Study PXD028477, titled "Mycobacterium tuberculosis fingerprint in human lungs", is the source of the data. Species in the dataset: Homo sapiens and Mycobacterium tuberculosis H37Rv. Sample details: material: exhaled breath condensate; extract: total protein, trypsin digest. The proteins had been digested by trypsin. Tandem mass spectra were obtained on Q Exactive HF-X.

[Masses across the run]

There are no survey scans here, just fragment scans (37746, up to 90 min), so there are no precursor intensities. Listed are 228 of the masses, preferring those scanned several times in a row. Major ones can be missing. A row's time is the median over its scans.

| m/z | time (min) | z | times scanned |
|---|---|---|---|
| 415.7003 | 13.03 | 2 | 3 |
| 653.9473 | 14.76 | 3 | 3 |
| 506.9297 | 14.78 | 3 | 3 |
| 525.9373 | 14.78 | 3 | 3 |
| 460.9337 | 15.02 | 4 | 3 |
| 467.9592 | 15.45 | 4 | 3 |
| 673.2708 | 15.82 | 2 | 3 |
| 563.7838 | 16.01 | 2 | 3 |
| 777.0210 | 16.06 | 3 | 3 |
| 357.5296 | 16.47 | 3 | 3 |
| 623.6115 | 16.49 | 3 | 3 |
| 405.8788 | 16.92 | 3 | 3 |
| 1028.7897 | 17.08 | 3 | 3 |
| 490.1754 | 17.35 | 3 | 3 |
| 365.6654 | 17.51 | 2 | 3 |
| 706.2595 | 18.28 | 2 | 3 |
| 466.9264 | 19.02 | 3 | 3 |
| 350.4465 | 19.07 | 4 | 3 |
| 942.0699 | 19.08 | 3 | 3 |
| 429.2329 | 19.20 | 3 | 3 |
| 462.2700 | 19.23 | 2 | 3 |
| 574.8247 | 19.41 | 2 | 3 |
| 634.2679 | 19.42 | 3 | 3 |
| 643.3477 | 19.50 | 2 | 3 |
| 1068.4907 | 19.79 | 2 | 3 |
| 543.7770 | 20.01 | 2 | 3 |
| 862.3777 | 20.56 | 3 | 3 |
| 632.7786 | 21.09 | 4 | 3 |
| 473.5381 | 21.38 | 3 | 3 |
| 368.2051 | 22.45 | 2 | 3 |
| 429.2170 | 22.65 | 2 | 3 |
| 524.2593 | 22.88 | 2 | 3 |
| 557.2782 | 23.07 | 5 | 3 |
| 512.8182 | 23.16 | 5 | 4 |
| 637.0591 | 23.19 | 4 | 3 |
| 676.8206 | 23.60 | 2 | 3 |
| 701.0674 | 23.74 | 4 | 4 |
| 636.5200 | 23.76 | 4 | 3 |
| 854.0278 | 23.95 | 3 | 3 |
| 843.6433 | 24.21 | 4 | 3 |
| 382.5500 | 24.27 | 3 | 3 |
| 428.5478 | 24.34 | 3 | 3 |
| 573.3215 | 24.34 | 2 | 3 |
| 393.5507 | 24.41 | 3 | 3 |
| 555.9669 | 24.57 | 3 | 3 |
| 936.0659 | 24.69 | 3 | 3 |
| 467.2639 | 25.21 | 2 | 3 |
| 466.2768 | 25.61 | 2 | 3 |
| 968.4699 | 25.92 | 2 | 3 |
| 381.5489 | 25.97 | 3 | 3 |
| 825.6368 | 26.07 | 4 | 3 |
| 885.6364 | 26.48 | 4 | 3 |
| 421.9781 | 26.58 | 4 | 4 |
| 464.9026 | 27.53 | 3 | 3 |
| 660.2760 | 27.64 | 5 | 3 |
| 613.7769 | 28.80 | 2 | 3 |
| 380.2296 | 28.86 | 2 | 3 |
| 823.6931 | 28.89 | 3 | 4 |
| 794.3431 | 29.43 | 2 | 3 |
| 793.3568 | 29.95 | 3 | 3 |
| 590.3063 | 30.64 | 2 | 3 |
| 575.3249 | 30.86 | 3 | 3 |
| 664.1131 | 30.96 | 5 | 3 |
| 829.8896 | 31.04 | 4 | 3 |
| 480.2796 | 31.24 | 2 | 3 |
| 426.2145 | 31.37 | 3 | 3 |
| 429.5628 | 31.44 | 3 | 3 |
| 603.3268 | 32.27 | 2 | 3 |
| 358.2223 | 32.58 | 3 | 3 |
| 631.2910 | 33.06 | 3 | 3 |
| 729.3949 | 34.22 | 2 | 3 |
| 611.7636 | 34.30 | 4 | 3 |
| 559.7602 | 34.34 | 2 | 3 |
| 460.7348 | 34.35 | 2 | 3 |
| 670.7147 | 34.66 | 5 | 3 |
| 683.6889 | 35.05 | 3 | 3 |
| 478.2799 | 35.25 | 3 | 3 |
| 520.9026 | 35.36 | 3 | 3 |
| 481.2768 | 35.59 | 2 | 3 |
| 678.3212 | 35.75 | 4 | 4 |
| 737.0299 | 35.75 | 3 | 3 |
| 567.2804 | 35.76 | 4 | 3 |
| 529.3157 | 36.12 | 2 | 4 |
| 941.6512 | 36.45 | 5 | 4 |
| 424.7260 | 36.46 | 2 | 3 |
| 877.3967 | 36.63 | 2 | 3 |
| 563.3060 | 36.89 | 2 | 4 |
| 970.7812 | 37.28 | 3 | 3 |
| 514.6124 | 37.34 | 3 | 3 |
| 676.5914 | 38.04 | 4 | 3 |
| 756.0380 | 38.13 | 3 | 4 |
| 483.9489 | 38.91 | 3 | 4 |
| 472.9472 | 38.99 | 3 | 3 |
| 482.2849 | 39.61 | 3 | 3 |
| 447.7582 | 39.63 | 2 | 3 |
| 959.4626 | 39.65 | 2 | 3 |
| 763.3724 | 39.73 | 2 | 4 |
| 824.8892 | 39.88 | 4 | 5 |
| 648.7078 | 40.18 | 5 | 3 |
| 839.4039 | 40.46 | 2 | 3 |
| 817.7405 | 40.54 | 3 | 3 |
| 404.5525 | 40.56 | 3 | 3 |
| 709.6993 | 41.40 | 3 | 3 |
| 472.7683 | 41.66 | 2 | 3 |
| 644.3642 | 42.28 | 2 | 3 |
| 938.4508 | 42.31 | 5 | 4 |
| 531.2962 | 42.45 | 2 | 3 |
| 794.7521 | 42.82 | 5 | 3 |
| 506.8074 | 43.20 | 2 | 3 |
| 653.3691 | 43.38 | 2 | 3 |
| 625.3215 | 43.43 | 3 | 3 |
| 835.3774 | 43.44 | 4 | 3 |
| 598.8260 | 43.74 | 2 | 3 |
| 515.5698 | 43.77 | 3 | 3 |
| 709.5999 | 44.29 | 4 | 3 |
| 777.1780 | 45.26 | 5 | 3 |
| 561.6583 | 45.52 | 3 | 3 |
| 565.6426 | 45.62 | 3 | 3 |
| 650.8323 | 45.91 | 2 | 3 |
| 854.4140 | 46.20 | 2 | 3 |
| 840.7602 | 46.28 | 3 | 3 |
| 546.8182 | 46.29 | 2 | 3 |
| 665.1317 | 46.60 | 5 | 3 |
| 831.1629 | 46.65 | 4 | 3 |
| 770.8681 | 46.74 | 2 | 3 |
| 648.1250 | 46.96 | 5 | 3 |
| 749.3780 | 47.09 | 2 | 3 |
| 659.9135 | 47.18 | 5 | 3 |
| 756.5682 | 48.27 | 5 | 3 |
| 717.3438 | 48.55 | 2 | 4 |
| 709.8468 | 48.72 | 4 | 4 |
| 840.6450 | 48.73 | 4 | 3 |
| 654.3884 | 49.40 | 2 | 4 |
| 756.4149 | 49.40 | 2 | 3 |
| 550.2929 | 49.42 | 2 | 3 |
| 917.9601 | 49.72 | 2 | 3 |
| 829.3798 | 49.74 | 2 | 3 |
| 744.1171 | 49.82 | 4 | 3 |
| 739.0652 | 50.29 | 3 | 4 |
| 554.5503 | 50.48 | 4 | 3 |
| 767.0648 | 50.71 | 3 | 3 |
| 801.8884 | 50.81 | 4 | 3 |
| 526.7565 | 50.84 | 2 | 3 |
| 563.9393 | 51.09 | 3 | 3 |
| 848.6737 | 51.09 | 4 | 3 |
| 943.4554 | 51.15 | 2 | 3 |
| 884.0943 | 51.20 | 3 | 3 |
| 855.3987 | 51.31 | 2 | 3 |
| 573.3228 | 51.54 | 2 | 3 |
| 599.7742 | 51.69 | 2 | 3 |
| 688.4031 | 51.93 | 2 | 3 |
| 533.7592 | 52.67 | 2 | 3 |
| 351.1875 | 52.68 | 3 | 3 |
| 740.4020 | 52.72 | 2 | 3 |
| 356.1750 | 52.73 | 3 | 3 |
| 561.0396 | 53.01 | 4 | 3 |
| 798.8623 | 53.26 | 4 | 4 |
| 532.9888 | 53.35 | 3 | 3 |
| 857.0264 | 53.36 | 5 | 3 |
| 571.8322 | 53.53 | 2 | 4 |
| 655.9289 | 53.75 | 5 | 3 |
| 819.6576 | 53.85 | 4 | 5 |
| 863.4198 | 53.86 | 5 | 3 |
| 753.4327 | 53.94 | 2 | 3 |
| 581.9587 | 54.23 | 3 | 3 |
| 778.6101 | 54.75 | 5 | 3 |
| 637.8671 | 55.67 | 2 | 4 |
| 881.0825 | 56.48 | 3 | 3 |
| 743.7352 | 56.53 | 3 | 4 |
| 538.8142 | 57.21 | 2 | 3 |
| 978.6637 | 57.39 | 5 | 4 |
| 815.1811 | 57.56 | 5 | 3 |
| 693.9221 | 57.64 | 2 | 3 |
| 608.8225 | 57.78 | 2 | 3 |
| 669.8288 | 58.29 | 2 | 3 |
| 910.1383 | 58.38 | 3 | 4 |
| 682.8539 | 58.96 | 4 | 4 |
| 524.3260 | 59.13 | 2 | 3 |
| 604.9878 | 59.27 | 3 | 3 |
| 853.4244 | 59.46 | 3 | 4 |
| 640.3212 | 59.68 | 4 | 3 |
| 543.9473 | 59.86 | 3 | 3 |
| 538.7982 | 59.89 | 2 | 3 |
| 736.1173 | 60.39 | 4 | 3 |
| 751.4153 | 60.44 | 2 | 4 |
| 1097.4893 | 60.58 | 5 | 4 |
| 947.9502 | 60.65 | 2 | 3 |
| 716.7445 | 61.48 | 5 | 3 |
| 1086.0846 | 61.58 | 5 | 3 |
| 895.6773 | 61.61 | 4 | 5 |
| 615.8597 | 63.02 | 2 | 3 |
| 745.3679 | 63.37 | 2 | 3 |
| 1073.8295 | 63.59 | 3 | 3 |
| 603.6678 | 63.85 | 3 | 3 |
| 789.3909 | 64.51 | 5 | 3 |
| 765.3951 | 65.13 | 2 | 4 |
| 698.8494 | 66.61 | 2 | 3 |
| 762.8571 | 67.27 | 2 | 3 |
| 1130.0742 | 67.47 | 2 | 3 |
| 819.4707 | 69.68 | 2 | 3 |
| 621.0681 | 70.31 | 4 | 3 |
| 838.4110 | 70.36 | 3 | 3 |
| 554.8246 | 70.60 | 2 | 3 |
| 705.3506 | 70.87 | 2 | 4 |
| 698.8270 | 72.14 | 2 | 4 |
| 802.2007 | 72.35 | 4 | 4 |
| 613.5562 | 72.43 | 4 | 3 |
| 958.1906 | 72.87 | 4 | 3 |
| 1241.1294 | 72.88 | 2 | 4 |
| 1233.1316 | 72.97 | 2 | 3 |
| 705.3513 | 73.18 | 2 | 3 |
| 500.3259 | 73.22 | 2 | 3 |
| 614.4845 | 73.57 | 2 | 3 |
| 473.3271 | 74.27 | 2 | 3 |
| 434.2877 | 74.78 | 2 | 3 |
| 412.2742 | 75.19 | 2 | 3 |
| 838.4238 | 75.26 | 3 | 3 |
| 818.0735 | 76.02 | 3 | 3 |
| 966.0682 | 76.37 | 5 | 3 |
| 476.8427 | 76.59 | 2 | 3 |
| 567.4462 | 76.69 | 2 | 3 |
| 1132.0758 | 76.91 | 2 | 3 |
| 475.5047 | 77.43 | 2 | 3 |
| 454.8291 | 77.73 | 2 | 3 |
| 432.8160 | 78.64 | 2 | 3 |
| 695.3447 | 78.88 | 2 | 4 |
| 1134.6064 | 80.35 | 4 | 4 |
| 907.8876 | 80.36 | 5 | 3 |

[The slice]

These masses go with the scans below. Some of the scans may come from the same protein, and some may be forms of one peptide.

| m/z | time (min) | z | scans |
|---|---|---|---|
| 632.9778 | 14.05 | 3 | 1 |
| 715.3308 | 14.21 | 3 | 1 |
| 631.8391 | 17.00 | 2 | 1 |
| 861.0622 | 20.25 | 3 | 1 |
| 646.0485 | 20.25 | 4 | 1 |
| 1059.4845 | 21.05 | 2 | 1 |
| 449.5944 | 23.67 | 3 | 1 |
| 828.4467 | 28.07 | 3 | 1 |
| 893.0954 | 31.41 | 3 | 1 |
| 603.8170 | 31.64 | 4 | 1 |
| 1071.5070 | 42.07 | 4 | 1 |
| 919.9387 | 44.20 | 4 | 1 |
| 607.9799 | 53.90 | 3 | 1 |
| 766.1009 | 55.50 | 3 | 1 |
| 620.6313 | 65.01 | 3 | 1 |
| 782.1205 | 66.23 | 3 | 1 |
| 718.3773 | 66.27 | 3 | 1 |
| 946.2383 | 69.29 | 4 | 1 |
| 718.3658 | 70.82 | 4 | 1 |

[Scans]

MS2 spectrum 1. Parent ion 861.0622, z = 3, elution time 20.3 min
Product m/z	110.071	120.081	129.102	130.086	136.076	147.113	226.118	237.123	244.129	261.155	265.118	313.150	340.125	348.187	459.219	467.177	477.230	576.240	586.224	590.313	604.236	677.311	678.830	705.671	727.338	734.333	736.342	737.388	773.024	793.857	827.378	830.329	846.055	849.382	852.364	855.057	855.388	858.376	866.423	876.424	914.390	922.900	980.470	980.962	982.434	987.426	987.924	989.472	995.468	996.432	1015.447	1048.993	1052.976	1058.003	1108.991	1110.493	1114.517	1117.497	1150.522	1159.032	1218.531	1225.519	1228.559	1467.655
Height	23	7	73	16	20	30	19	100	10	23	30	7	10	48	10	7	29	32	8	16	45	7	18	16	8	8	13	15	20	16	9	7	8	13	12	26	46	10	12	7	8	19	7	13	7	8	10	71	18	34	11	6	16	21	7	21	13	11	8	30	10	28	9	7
Best match: TYSDHPEK[+57.0215]VNKDDEEFIESNK
Assignment confidence: 90%
Peak identities: y1 (147.113), y2 (261.155), y3 (348.187), y4 (477.230), y5 (590.313), y6 (737.388), y7 (866.423), y8 (995.468), y9 (1110.493), y10 (1225.519), y11++ (677.311), y12 (1467.655), y12++ (734.333), y14++ (876.424), y16++ (989.472), y17++ (1058.003), y19++ (1159.032), y19+++ (773.024), y20+++ (827.378), b2 (265.118), b4 (467.177), b5 (604.236), b7 (830.329), b8 (1015.447), b9 (1114.517), b10 (1228.559), b11++ (678.830), b12++ (736.342), b13++ (793.857), b14++ (858.376), b15++ (922.900), b16++ (996.432), b17++ (1052.976), b18++ (1117.497), y1-H2O (129.102), y1-NH3 (130.086), y2-NH3 (244.129), y4-H2O (459.219), y16-H2O++ (980.470), y16-NH3++ (980.962), y17-H2O++ (1048.993), y19-NH3++ (1150.522), b5-H2O (586.224), b12-H2O++ (727.338), b15-NH3++ (914.390), b16-H2O++ (987.426), b16-NH3++ (987.924), b18-NH3++ (1108.991), a2 (237.123), a5 (576.240), prec-H2O+++ (855.057), prec-NH3+++ (855.388), internal SDH (340.125), imm. H (110.071), imm. F (120.081), imm. Y (136.076)

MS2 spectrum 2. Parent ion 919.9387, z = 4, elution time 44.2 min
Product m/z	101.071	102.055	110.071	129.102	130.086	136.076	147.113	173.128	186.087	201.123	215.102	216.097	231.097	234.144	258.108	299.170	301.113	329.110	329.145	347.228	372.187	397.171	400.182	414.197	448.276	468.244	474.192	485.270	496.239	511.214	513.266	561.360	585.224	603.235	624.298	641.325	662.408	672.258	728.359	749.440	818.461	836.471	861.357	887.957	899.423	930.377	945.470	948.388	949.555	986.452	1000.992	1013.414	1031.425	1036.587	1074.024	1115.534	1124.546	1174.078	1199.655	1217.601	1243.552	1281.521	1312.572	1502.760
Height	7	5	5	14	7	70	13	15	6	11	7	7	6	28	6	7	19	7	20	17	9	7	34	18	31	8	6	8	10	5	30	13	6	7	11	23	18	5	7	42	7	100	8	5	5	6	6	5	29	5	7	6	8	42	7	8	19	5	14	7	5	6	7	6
Best match: VDNALQSGNSQESVTEQDSK[+57.0215]DSTYSLSSTLTLSK
Assignment confidence: 70%
Peak identities: y1 (147.113), y2 (234.144), y3 (347.228), y4 (448.276), y5 (561.360), y6 (662.408), y7 (749.440), y8 (836.471), y9 (949.555), y10 (1036.587), y11 (1199.655), y14 (1502.760), y16++ (887.957), y17++ (945.470), y19++ (1074.024), y20++ (1124.546), y21++ (1174.078), y22++ (1217.601), b2 (215.102), b3 (329.145), b4 (400.182), b5 (513.266), b6 (641.325), b7 (728.359), b9 (899.423), b10 (986.452), b12 (1243.552), y1-H2O (129.102), y1-NH3 (130.086), y8-H2O (818.461), y18-NH3++ (1000.992), y20-H2O++ (1115.534), b5-NH3 (496.239), b6-NH3 (624.298), b13-H2O (1312.572), a4 (372.187), a5 (485.270), internal VT-CO (173.128), internal NA (186.087), internal VT (201.123), internal QS (216.097), internal TE (231.097), internal QE (258.108), internal NAL (299.170), internal DNA (301.113), internal DNAL (414.197), imm. Q (101.071), imm. E (102.055), imm. Y (136.076)

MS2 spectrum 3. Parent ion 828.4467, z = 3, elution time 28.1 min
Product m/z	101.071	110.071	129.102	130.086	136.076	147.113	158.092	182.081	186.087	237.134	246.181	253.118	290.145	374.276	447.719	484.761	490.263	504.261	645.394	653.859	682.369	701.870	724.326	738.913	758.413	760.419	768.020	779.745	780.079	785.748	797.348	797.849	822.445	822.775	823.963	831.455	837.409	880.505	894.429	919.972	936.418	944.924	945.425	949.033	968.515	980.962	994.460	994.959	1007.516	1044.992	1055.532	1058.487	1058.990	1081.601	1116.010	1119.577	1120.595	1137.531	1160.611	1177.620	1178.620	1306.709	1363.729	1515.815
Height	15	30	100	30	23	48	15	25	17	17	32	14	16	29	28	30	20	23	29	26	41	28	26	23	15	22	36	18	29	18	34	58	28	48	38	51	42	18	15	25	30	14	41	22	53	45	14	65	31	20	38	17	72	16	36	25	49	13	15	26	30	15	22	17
Best match: KAEEEHLGILGPQLHADVGDKVK
Assignment confidence: 99%
Peak identities: y1 (147.113), y2 (246.181), y3 (374.276), y6 (645.394), y7 (760.419), y8 (831.455), y9 (968.515), y9++ (484.761), y10 (1081.601), y12 (1306.709), y12++ (653.859), y13 (1363.729), y13++ (682.369), y14++ (738.913), y16++ (823.963), y17++ (880.505), y18++ (949.033), y22+++ (785.748), b6 (724.326), b7 (837.409), b8 (894.429), b8++ (447.719), b9 (1007.516), b9++ (504.261), b10 (1120.595), b11 (1177.620), b13++ (701.870), b14 (1515.815), b14++ (758.413), b17++ (919.972), b20++ (1055.532), b21++ (1119.577), y1-H2O (129.102), y1-NH3 (130.086), prec-H2O+++ (822.445), prec-NH3+++ (822.775), imm. Q (101.071), imm. H (110.071), b11 isotope (1178.620)

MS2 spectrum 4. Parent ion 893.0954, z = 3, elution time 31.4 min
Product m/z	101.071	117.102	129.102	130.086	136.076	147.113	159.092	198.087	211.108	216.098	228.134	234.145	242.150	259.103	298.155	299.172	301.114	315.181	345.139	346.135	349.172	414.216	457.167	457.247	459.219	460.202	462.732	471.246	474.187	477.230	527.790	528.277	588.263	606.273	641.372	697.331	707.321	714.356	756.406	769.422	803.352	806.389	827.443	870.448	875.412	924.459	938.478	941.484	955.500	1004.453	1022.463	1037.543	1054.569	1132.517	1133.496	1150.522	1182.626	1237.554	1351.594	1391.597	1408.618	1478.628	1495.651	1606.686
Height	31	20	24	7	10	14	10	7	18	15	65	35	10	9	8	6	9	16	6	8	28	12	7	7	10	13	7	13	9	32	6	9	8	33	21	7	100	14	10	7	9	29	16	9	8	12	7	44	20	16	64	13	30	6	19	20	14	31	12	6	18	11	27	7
Best match: VQWKVDNALQSGNSQESVTEQDSK
Assignment confidence: 99%
Peak identities: y1 (147.113), y2 (234.145), y3 (349.172), y4 (477.230), y5 (606.273), y6 (707.321), y7 (806.389), y9 (1022.463), y10 (1150.522), y11 (1237.554), y12 (1351.594), y13 (1408.618), y14 (1495.651), b2 (228.134), b3 (414.216), b5 (641.372), b6 (756.406), b7 (870.448), b8 (941.484), b8++ (471.246), b9 (1054.569), b9++ (527.790), b10 (1182.626), y1-H2O (129.102), y1-NH3 (130.086), y4-H2O (459.219), y4-NH3 (460.202), y5-H2O (588.263), y8-H2O (875.412), y9-H2O (1004.453), y10-NH3 (1133.496), y13-NH3 (1391.597), y14-NH3 (1478.628), y15-NH3 (1606.686), y15-H2O++ (803.352), b2-NH3 (211.108), b8-NH3 (924.459), b8-NH3++ (462.732), b9-NH3 (1037.543), internal QS-H2O (198.087), internal QS (216.098), internal LQ (242.150), internal SGN (259.103), internal NAL (299.172), internal DNA (301.114), internal WK (315.181), internal SQE (345.139), internal SGNS (346.135), imm. Q (101.071), imm. W (159.092)

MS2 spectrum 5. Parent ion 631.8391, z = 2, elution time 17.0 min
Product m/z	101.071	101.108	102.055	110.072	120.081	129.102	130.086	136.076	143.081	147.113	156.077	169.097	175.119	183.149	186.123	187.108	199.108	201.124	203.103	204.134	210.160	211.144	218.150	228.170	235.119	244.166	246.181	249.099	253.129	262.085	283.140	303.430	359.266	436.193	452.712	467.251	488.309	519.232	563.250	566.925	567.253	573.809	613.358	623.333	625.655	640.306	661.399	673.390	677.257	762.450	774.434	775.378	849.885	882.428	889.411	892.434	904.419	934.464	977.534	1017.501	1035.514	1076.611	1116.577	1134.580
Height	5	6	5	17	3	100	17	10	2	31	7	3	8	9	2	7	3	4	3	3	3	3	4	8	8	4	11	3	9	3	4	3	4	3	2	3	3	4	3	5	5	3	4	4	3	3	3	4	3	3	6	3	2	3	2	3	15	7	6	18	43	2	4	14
Best match: KVTC[+57.0215]TNAELVK
Assignment confidence: 99%
Peak identities: y1 (147.113), y2 (246.181), y3 (359.266), y4 (488.309), y6 (673.390), y7 (774.434), y8 (934.464), y9 (1035.514), y10 (1134.580), b2 (228.170), b7 (775.378), b8 (904.419), b8++ (452.712), b9 (1017.501), b10 (1116.577), y1-H2O (129.102), y1-NH3 (130.086), b2-H2O (210.160), b2-NH3 (211.144), a1 (101.108), prec-NH3++ (623.333), internal VT (201.124), internal TC[+57.0215] (262.085), imm. E (102.055)

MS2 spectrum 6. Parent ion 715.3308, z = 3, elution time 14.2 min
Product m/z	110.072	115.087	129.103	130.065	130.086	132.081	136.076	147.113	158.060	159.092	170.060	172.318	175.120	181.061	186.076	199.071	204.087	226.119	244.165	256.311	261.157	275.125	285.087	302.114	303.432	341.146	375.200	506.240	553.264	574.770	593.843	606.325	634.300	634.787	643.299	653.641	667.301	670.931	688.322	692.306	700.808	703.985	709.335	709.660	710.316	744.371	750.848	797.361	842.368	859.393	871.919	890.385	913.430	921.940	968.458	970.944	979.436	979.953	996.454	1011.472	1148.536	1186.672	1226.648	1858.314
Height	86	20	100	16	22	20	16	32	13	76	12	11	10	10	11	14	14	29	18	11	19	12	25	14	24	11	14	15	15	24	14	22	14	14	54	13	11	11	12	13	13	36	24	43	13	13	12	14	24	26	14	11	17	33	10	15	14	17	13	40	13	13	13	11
Best match: WDTNKVDHHTDKYENNK
Assignment confidence: 99%
Peak identities: y1 (147.113), y2 (261.157), y3 (375.200), y5 (667.301), y8 (1011.472), y8++ (506.240), y9 (1148.536), y9++ (574.770), y10++ (643.299), y11++ (700.808), y15++ (921.940), b2 (302.114), b6 (744.371), b7 (859.393), b8 (996.454), y1-H2O (129.103), y1-NH3 (130.086), y10-H2O++ (634.300), y10-NH3++ (634.787), y11-NH3++ (692.306), y15-NH3++ (913.430), y16-NH3++ (970.944), b7-NH3 (842.368), a8 (968.458), prec-H2O+++ (709.335), prec-NH3+++ (709.660), internal HH (275.125), imm. H (110.072), imm. Y (136.076), imm. W (159.092)

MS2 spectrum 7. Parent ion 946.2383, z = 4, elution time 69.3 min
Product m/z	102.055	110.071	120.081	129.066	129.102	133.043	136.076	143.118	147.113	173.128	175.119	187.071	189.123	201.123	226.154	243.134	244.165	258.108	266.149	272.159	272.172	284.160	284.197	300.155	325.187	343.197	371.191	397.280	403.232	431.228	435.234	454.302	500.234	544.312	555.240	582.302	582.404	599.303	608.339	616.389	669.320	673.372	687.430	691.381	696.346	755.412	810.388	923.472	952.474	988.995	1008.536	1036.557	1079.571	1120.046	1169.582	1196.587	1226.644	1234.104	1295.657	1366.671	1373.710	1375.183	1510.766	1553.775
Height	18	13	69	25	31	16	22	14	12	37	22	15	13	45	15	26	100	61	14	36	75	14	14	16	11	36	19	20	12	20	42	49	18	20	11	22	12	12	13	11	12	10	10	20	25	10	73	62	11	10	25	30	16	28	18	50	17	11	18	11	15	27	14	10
Best match: GTVAAPSVFIFPPSDEQLKSGTASVVC[+57.0215]LLNNFYPR
Assignment confidence: 90%
Peak identities: y1 (175.119), y2 (272.172), y3 (435.234), y4 (582.302), y5 (696.346), y6 (810.388), y7 (923.472), y8 (1036.557), y9 (1196.587), y10 (1295.657), internal PSV-H2O (266.149), internal TVA (272.159), internal PSV (284.160), internal TVAA (343.197), internal EQL (371.191), internal PSVF (431.228), internal PSVFI (544.312), internal PSVFIF (691.381), imm. E (102.055), imm. F (120.081), imm. C(cam) (133.043), imm. Y (136.076)

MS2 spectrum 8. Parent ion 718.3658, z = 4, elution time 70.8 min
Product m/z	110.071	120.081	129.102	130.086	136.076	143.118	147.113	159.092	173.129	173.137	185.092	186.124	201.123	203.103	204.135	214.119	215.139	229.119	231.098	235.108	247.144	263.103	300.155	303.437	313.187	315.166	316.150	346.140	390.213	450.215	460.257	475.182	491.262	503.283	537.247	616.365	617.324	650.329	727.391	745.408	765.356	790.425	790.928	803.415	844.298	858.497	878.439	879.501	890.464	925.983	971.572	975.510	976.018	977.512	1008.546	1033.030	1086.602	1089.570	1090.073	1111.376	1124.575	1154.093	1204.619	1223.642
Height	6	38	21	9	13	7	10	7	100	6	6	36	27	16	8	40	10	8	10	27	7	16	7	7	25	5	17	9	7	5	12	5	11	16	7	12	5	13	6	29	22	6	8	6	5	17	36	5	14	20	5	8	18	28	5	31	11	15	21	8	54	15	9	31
Best match: SLDFTELDVAAEKIDRFMQAVTGWK
Assignment confidence: 98%
Peak identities: y1 (147.113), y3 (390.213), y4 (491.262), y10 (1223.642), y13++ (790.425), y15++ (890.464), y16++ (925.983), y17++ (975.510), y18++ (1033.030), y19++ (1089.570), y20++ (1154.093), y21++ (1204.619), y21+++ (803.415), b2 (201.123), b3 (316.150), y1-H2O (129.102), y1-NH3 (130.086), a2 (173.129), imm. F (120.081), imm. W (159.092), y13++ isotope (790.928), y17++ isotope (976.018), y19++ isotope (1090.073)
Likely co-fragmented peptide: NVVFVIDISGSMR (2+), giving b2 (214.119), b3 (313.187), y4 (450.215), b4 (460.257), y5 (537.247), y6 (650.329), y7 (765.356), y8 (878.439), y9 (977.512), y10 (1124.575)

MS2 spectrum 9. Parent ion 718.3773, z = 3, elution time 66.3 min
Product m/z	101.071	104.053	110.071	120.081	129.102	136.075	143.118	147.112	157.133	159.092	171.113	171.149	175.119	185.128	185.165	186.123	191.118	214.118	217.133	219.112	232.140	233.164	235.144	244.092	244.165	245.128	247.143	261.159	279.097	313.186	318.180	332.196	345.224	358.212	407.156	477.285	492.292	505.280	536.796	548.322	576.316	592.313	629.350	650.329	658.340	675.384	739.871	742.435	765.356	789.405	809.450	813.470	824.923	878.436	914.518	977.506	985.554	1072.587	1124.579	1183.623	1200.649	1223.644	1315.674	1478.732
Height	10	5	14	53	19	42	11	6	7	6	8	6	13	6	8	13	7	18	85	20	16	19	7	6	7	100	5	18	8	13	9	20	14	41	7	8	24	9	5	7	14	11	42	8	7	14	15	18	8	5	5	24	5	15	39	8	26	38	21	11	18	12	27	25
Best match: PFLFAVYDQSATALHFLGR
Assignment confidence: 99%
Peak identities: y1 (175.119), y2 (232.140), y3 (345.224), y4 (492.292), y5 (629.350), y6 (742.435), y7 (813.470), y8 (914.518), y9 (985.554), y10 (1072.587), y10++ (536.796), y11 (1200.649), y12 (1315.674), y12++ (658.340), y13 (1478.732), y13++ (739.871), y14++ (789.405), y15++ (824.923), b2 (245.128), b3 (358.212), b4 (505.280), b5 (576.316), b6 (675.384), y11-NH3 (1183.623), y11-NH3++ (592.313), a2 (217.133), a4 (477.285), a5 (548.322), internal AV-CO (143.118), internal AL-CO (157.133), internal AV (171.113), internal AL (185.128), internal FA-CO (191.118), internal FA (219.112), internal FL-CO (233.164), internal DQ (244.092), internal FL (261.159), internal YD (279.097), internal FAV (318.180), internal LFA (332.196), internal YDQ (407.156), imm. Q (101.071), imm. H (110.071), imm. F (120.081), imm. Y (136.075)

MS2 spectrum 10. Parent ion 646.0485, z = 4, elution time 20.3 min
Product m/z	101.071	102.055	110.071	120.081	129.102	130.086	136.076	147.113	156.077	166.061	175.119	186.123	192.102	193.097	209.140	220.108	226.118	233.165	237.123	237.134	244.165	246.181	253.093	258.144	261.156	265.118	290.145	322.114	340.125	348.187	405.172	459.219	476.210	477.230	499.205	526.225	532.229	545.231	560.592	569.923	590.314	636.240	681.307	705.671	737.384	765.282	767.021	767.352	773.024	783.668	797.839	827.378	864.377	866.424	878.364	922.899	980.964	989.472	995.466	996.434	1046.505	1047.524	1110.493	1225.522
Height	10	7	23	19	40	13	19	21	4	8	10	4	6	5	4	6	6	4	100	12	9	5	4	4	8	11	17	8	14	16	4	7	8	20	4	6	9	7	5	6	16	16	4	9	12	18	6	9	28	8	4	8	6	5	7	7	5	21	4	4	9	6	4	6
Best match: TYSDHPEK[+57.0215]VNKDDEEFIESNK
Assignment confidence: 35%
Also possible: TYSDHPEKVNK[+57.0215]DDEEFIESNK, 35%
These differ only in where the modification sits.
Peak identities, assuming the first: y1 (147.113), y2 (261.156), y3 (348.187), y4 (477.230), y5 (590.314), y6 (737.384), y7 (866.424), y8 (995.466), y9 (1110.493), y10 (1225.522), y16++ (989.472), y17+++ (705.671), y19+++ (773.024), y20+++ (827.378), b2 (265.118), b15++ (922.899), b16++ (996.434), y1-H2O (129.102), y1-NH3 (130.086), y4-H2O (459.219), y16-NH3++ (980.964), a2 (237.123), internal DH (253.093), internal SDH-H2O (322.114), internal SDH (340.125), imm. E (102.055), imm. H (110.071), imm. F (120.081), imm. Y (136.076)

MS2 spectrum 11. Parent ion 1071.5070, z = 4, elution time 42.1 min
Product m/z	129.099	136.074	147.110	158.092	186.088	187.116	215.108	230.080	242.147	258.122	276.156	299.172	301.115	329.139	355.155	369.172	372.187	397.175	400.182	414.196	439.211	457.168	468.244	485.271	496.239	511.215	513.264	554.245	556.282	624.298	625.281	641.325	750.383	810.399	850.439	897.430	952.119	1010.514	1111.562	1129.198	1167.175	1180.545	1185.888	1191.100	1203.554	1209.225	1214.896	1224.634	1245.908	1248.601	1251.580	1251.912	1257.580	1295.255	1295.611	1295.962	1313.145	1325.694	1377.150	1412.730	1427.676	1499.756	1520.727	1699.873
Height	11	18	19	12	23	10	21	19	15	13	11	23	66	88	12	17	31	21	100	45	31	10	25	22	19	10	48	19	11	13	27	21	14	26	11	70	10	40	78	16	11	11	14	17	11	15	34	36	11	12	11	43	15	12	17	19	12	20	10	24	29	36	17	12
Best match: VDNALQSGNSQESVTEQDSKDSTYSLSSTLTLSK[+57.0215]ADYEK
Assignment confidence: 90%
Peak identities: y1 (147.110), y2 (276.156), y4 (554.245), y5 (625.281), y6 (810.399), y7 (897.430), y8 (1010.514), y9 (1111.562), y9++ (556.282), y11 (1325.694), y12 (1412.730), y13 (1499.756), y13++ (750.383), y15 (1699.873), y15++ (850.439), y22++ (1248.601), y24++ (1377.150), y25++ (1427.676), y25+++ (952.119), y27++ (1520.727), y32+++ (1185.888), y33+++ (1214.896), y34+++ (1257.580), b4 (400.182), b5 (513.264), b6 (641.325), b5-NH3 (496.239), b6-NH3 (624.298), a4 (372.187), a5 (485.271), internal NA-CO (158.092), internal NA (186.088), internal NAL (299.172), internal DNA (301.115), internal DNAL (414.196), imm. Y (136.074)

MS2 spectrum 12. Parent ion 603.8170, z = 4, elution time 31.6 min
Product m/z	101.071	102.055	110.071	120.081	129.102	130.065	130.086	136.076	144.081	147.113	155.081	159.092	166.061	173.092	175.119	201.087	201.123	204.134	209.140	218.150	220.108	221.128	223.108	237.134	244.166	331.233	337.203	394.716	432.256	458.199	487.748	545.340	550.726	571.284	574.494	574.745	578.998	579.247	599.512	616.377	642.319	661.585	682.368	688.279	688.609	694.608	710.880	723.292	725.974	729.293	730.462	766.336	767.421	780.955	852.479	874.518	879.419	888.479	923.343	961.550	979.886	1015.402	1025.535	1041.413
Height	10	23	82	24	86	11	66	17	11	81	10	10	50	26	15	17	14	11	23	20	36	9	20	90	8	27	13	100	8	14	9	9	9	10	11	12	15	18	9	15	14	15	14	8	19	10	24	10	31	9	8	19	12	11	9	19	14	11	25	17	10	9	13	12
Best match: AEEEHLGILGPQLHADVGDK[+57.0215]VK
Assignment confidence: 30%
Peak identities: y1 (147.113), y8 (888.479), y9 (1025.535), y12++ (682.368), y13++ (710.880), y14++ (767.421), y16++ (852.479), b2 (201.087), b7 (766.336), b8 (879.419), y1-H2O (129.102), y1-NH3 (130.086), b9-H2O++ (487.748), a2 (173.092), imm. Q (101.071), imm. E (102.055), imm. H (110.071)

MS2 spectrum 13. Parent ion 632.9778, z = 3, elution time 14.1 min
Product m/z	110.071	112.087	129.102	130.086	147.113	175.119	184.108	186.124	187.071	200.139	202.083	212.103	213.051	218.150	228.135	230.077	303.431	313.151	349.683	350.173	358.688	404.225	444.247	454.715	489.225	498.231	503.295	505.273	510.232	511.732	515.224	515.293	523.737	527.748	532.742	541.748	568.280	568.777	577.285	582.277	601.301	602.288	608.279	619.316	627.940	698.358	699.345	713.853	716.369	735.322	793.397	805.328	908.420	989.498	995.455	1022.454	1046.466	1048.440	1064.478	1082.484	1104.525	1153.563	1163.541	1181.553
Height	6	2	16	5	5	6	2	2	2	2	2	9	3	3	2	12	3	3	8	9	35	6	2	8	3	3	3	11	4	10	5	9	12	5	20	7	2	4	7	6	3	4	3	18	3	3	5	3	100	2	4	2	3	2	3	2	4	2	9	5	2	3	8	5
Best match: DNLQHK[+57.0215]DSSVPNTGTAR
Assignment confidence: 85%
Peak identities: y1 (175.119), y4 (404.225), y5 (505.273), y6 (619.316), y7 (716.369), y7++ (358.688), y10 (989.498), y11 (1104.525), y13++ (713.853), b2 (230.077), b5 (608.279), b6 (793.397), b7 (908.420), b7++ (454.715), b8 (995.455), b8++ (498.231), b9 (1082.484), b9++ (541.748), b10 (1181.553), y6-H2O (601.301), y6-NH3 (602.288), y7-H2O (698.358), y7-NH3 (699.345), y7-H2O++ (349.683), y7-NH3++ (350.173), b2-NH3 (213.051), b8-H2O++ (489.225), b9-H2O (1064.478), b9-H2O++ (532.742), b10-H2O (1163.541), b10-H2O++ (582.277), a2 (202.083), a10 (1153.563), internal PN-CO (184.108), internal NL-CO (200.139), internal PN (212.103), internal NL (228.135), internal PNT (313.151), imm. H (110.071), imm. R-NH3 (112.087)

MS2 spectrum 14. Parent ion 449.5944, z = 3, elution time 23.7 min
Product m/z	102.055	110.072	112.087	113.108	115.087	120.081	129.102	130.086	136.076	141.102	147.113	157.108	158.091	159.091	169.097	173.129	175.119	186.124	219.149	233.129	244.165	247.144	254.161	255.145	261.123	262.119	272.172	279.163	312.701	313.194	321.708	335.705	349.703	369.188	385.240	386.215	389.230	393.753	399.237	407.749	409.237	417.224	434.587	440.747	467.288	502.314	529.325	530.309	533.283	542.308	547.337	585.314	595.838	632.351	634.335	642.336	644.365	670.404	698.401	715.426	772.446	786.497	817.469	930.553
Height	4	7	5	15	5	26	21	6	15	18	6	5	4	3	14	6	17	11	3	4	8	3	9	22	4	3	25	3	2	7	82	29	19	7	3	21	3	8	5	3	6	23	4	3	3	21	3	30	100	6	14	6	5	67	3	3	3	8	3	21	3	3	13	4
Best match: RPYLK[+57.0215]VFNPR
Assignment confidence: 90%
Peak identities: y1 (175.119), y2 (272.172), y3 (386.215), y4 (533.283), y5 (632.351), y6 (817.469), y6++ (409.237), y7 (930.553), y9++ (595.838), b2 (254.161), b3 (417.224), b4 (530.309), b5 (715.426), b6++ (407.749), y1-H2O (157.108), y1-NH3 (158.091), y2-NH3 (255.145), y3-NH3 (369.188), b5-NH3 (698.401), b5-NH3++ (349.703), b6-NH3++ (399.237), a3 (389.230), a4 (502.314), internal VF-CO (219.149), internal PY-CO (233.129), internal VF (247.144), internal PY (261.123), internal FN (262.119), imm. R-NH3 (112.087), imm. F (120.081), imm. Y (136.076)

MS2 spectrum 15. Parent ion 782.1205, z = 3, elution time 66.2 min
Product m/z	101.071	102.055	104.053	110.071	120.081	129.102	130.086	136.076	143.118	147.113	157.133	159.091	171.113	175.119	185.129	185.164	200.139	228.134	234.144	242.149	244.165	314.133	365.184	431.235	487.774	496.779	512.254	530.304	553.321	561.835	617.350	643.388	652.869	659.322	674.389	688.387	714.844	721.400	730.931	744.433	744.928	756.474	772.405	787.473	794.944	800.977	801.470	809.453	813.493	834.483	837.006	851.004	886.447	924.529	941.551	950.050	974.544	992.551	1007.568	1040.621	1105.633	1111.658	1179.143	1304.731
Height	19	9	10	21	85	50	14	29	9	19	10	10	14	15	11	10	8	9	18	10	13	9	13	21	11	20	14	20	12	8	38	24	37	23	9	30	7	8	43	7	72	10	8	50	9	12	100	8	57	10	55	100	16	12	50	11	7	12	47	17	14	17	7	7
Best match: LDAHK[+57.0215]VLSALQAVQGLLVAQGR
Assignment confidence: 45%
Also possible: LDAH[+57.0215]KVLSALQAVQGLLVAQGR, 10%; [+57.0215]-LDAHKVLSALQAVQGLLVAQGR, 10%
These differ only in where the modification sits.
Peak identities, assuming the first: y1 (175.119), y4 (431.235), y5 (530.304), y6 (643.388), y7 (756.474), y8 (813.493), y9 (941.551), y10 (1040.621), y11 (1111.658), b6 (721.400), b7 (834.483), b9 (992.551), b9++ (496.779), b10 (1105.633), b10++ (553.321), b11++ (617.350), b12 (1304.731), b12++ (652.869), b15++ (794.944), y9-NH3 (924.529), b9-H2O (974.544), b9-H2O++ (487.774), imm. Q (101.071), imm. H (110.071)

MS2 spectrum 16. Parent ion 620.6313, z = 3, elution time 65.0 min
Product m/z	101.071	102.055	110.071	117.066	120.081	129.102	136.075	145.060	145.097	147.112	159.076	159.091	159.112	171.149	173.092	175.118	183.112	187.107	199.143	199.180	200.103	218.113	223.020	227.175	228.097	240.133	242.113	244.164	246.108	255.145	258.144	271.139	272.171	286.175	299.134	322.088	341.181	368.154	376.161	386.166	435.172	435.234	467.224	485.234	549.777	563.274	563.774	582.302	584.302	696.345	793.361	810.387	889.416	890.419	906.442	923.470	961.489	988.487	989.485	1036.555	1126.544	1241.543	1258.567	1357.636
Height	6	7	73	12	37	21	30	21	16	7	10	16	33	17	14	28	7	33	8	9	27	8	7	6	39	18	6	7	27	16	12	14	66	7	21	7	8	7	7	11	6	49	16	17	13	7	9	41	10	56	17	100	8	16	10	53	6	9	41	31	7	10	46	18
Compared with scan 7, this peptide measures about 1922.05 Da lighter. Shared peaks include scan 7's y1, y2, y3, y4, y5, y6, y7 and y8.
Best match: SGTASVVC[+119.0041]LLNNFYPR
Assignment confidence: 90%
Peak identities: y1 (175.118), y2 (272.171), y3 (435.234), y4 (582.302), y5 (696.345), y6 (810.387), y7 (923.470), y8 (1036.555), y9 (1258.567), y10 (1357.636), b2 (145.060), b3 (246.108), y2-NH3 (255.145), y6-NH3 (793.361), y7-NH3 (906.442), y9-NH3 (1241.543), b3-H2O (228.097), b4-H2O (299.134), b5-H2O (386.166), b6-H2O (485.234), b7-H2O (584.302), a2 (117.066), a3 (218.113), internal TA-CO (145.097), internal GT (159.076), internal SV-CO (159.112), internal VV-CO (171.149), internal TA (173.092), internal SV (187.107), internal VV (199.143), internal LL-CO (199.180), internal LL (227.175), internal ASV-H2O (240.133), internal ASV (258.144), internal SVV (286.175), internal VC[+119.0041] (322.088), internal NNF (376.161), internal VC[+119.0041]L (435.172), imm. F (120.081), imm. Y (136.075)

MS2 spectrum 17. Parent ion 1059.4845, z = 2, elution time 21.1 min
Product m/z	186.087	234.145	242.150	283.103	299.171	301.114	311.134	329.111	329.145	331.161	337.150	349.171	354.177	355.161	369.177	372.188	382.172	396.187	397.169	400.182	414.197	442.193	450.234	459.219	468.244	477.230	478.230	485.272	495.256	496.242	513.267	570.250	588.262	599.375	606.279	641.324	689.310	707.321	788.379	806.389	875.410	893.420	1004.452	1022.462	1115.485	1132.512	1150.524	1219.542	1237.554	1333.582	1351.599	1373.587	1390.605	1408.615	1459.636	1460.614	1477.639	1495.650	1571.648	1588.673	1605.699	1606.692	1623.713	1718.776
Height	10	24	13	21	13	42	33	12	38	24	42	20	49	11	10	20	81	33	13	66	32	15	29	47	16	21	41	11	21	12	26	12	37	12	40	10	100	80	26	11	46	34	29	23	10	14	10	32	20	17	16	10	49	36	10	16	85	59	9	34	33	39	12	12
Best match: unknown

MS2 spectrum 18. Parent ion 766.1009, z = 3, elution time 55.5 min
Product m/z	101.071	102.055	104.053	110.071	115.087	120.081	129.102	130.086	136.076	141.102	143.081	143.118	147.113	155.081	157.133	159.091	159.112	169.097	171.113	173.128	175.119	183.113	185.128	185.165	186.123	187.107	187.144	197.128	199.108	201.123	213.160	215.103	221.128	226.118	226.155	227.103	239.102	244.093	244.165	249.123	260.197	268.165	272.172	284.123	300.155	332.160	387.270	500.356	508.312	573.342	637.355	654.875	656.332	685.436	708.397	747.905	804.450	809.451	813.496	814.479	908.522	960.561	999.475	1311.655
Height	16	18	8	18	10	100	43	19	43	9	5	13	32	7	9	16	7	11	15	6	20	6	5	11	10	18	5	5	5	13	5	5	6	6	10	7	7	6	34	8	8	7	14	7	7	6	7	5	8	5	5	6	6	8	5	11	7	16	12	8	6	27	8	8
Best match: ALQDQLVLVAAK[+57.0215]LDTEDKLR
Assignment confidence: 15%
Also possible: ALQDQLVLVAAKLDTEDK[+57.0215]LR, 15%
These differ only in where the modification sits.
Peak identities, assuming the first: y1 (175.119), y12++ (708.397), y14++ (814.479), b2 (185.128), a2 (157.133), imm. Q (101.071), imm. E (102.055)

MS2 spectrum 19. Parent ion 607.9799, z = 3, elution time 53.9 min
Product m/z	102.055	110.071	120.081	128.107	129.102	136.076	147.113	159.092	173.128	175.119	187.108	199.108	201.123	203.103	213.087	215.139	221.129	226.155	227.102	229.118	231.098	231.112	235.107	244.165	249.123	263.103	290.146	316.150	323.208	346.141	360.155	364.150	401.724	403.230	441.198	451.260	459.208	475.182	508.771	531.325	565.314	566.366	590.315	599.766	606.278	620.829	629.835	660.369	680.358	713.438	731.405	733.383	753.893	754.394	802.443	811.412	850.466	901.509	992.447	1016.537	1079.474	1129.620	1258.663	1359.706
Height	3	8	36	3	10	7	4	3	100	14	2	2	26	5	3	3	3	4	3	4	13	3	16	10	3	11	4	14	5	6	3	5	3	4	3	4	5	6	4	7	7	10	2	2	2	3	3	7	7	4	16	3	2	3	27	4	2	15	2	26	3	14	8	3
Compared with scan 8, the neutral mass is about 1048.52 Da lighter. Shared peaks include that scan's b2 and b3. Moved by the same mass, divided by the ion's charge: that scan's y16++ to 401.724 (y7++ here), y17++ to 451.260 (y8++ here), y18++ to 508.771 (y9++ here), y19++ to 565.314 (y10++ here), y20++ to 629.835 (y11++ here).
Best match: SLDFTELDVAAEKIDR
Assignment confidence: 99%
Peak identities: y1 (175.119), y2 (290.146), y3 (403.230), y4 (531.325), y5 (660.369), y6 (731.405), y7 (802.443), y7++ (401.724), y8 (901.509), y8++ (451.260), y9 (1016.537), y9++ (508.771), y10 (1129.620), y10++ (565.314), y11 (1258.663), y11++ (629.835), y12 (1359.706), y12++ (680.358), y13++ (753.893), y14++ (811.412), b2 (201.123), b3 (316.150), y11-H2O++ (620.829), a2 (173.128), internal TE-CO (203.103), internal TE-H2O (213.087), internal FT-CO (221.129), internal LD (229.118), internal TE (231.098), internal FT-H2O (231.112), internal DF-CO (235.107), internal FT (249.123), internal DF (263.103), internal DFT-H2O (346.141), internal DFT (364.150), internal TELD (459.208), imm. E (102.055), imm. F (120.081), y13++ isotope (754.394)

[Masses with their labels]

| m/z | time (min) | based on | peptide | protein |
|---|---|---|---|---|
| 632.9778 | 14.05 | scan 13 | DNLQHK[+57.0215]DSSVPNTGTAR | C5 |
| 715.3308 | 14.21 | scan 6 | WDTNKVDHHTDKYENNK | F13A1 |
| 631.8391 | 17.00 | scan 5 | KVTC[+57.0215]TNAELVK | C5 |
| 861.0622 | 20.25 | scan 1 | TYSDHPEK[+57.0215]VNKDDEEFIESNK | CP |
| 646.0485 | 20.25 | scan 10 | TYSDHPEK[+57.0215]VNKDDEEFIESNK (only a guess) | CP, if the peptide is right |
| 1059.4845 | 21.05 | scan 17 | unassigned | - |
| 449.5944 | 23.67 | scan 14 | RPYLK[+57.0215]VFNPR | CP |
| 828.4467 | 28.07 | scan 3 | KAEEEHLGILGPQLHADVGDKVK | CP |
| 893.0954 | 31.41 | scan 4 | VQWKVDNALQSGNSQESVTEQDSK | Immunoglobulin kappa light chain (P0DOX7) (or a close relative) |
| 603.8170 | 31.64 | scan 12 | AEEEHLGILGPQLHADVGDK[+57.0215]VK (only a guess) | CP, if the peptide is right |
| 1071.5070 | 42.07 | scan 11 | VDNALQSGNSQESVTEQDSKDSTYSLSSTLTLSK[+57.0215]ADYEK | Immunoglobulin kappa light chain (P0DOX7) (or a close relative) |
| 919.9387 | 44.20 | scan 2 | VDNALQSGNSQESVTEQDSK[+57.0215]DSTYSLSSTLTLSK (uncertain) | Immunoglobulin kappa light chain (P0DOX7) (or a close relative), if the peptide is right |
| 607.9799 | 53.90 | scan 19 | SLDFTELDVAAEKIDR | AGT |
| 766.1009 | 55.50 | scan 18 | ALQDQLVLVAAK[+57.0215]LDTEDKLR (only a guess) | AGT, if the peptide is right |
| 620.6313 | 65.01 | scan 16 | SGTASVVC[+119.0041]LLNNFYPR | Immunoglobulin kappa light chain (P0DOX7) (or a close relative) |
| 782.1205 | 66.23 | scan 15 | LDAHK[+57.0215]VLSALQAVQGLLVAQGR (only a guess) | AGT, if the peptide is right |
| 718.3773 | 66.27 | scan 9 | PFLFAVYDQSATALHFLGR | AGT |
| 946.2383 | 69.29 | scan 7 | GTVAAPSVFIFPPSDEQLKSGTASVVC[+57.0215]LLNNFYPR | Immunoglobulin kappa light chain (P0DOX7) |
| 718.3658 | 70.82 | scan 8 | SLDFTELDVAAEKIDRFMQAVTGWK | AGT |

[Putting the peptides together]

- Scans 1, 3 and 14: 3 peptides of Ceruloplasmin (CP, P00450). These scans cover residues 799-821, 902-911 and 937-957 of its 1065 residues. Scans 10 and 12 may belong here too.
- Scans 4, 7, 11 and 16: 4 peptides of Immunoglobulin kappa light chain (P0DOX7). These scans cover residues 108-142 and 146-188 of its 214 residues. 3 of the peptides could also come from a close relative. Scan 2 may belong here too.
- Scans 5 and 13: 2 peptides of Complement C5 (C5, P01031). These scans cover residues 1230-1246 and 1603-1613 of its 1676 residues.
- Scans 8, 9 and 19: 3 peptides of Angiotensinogen (AGT, P01019). These scans cover residues 229-253 and 450-468 of its 476 residues. Scans 15 and 18 may belong here too.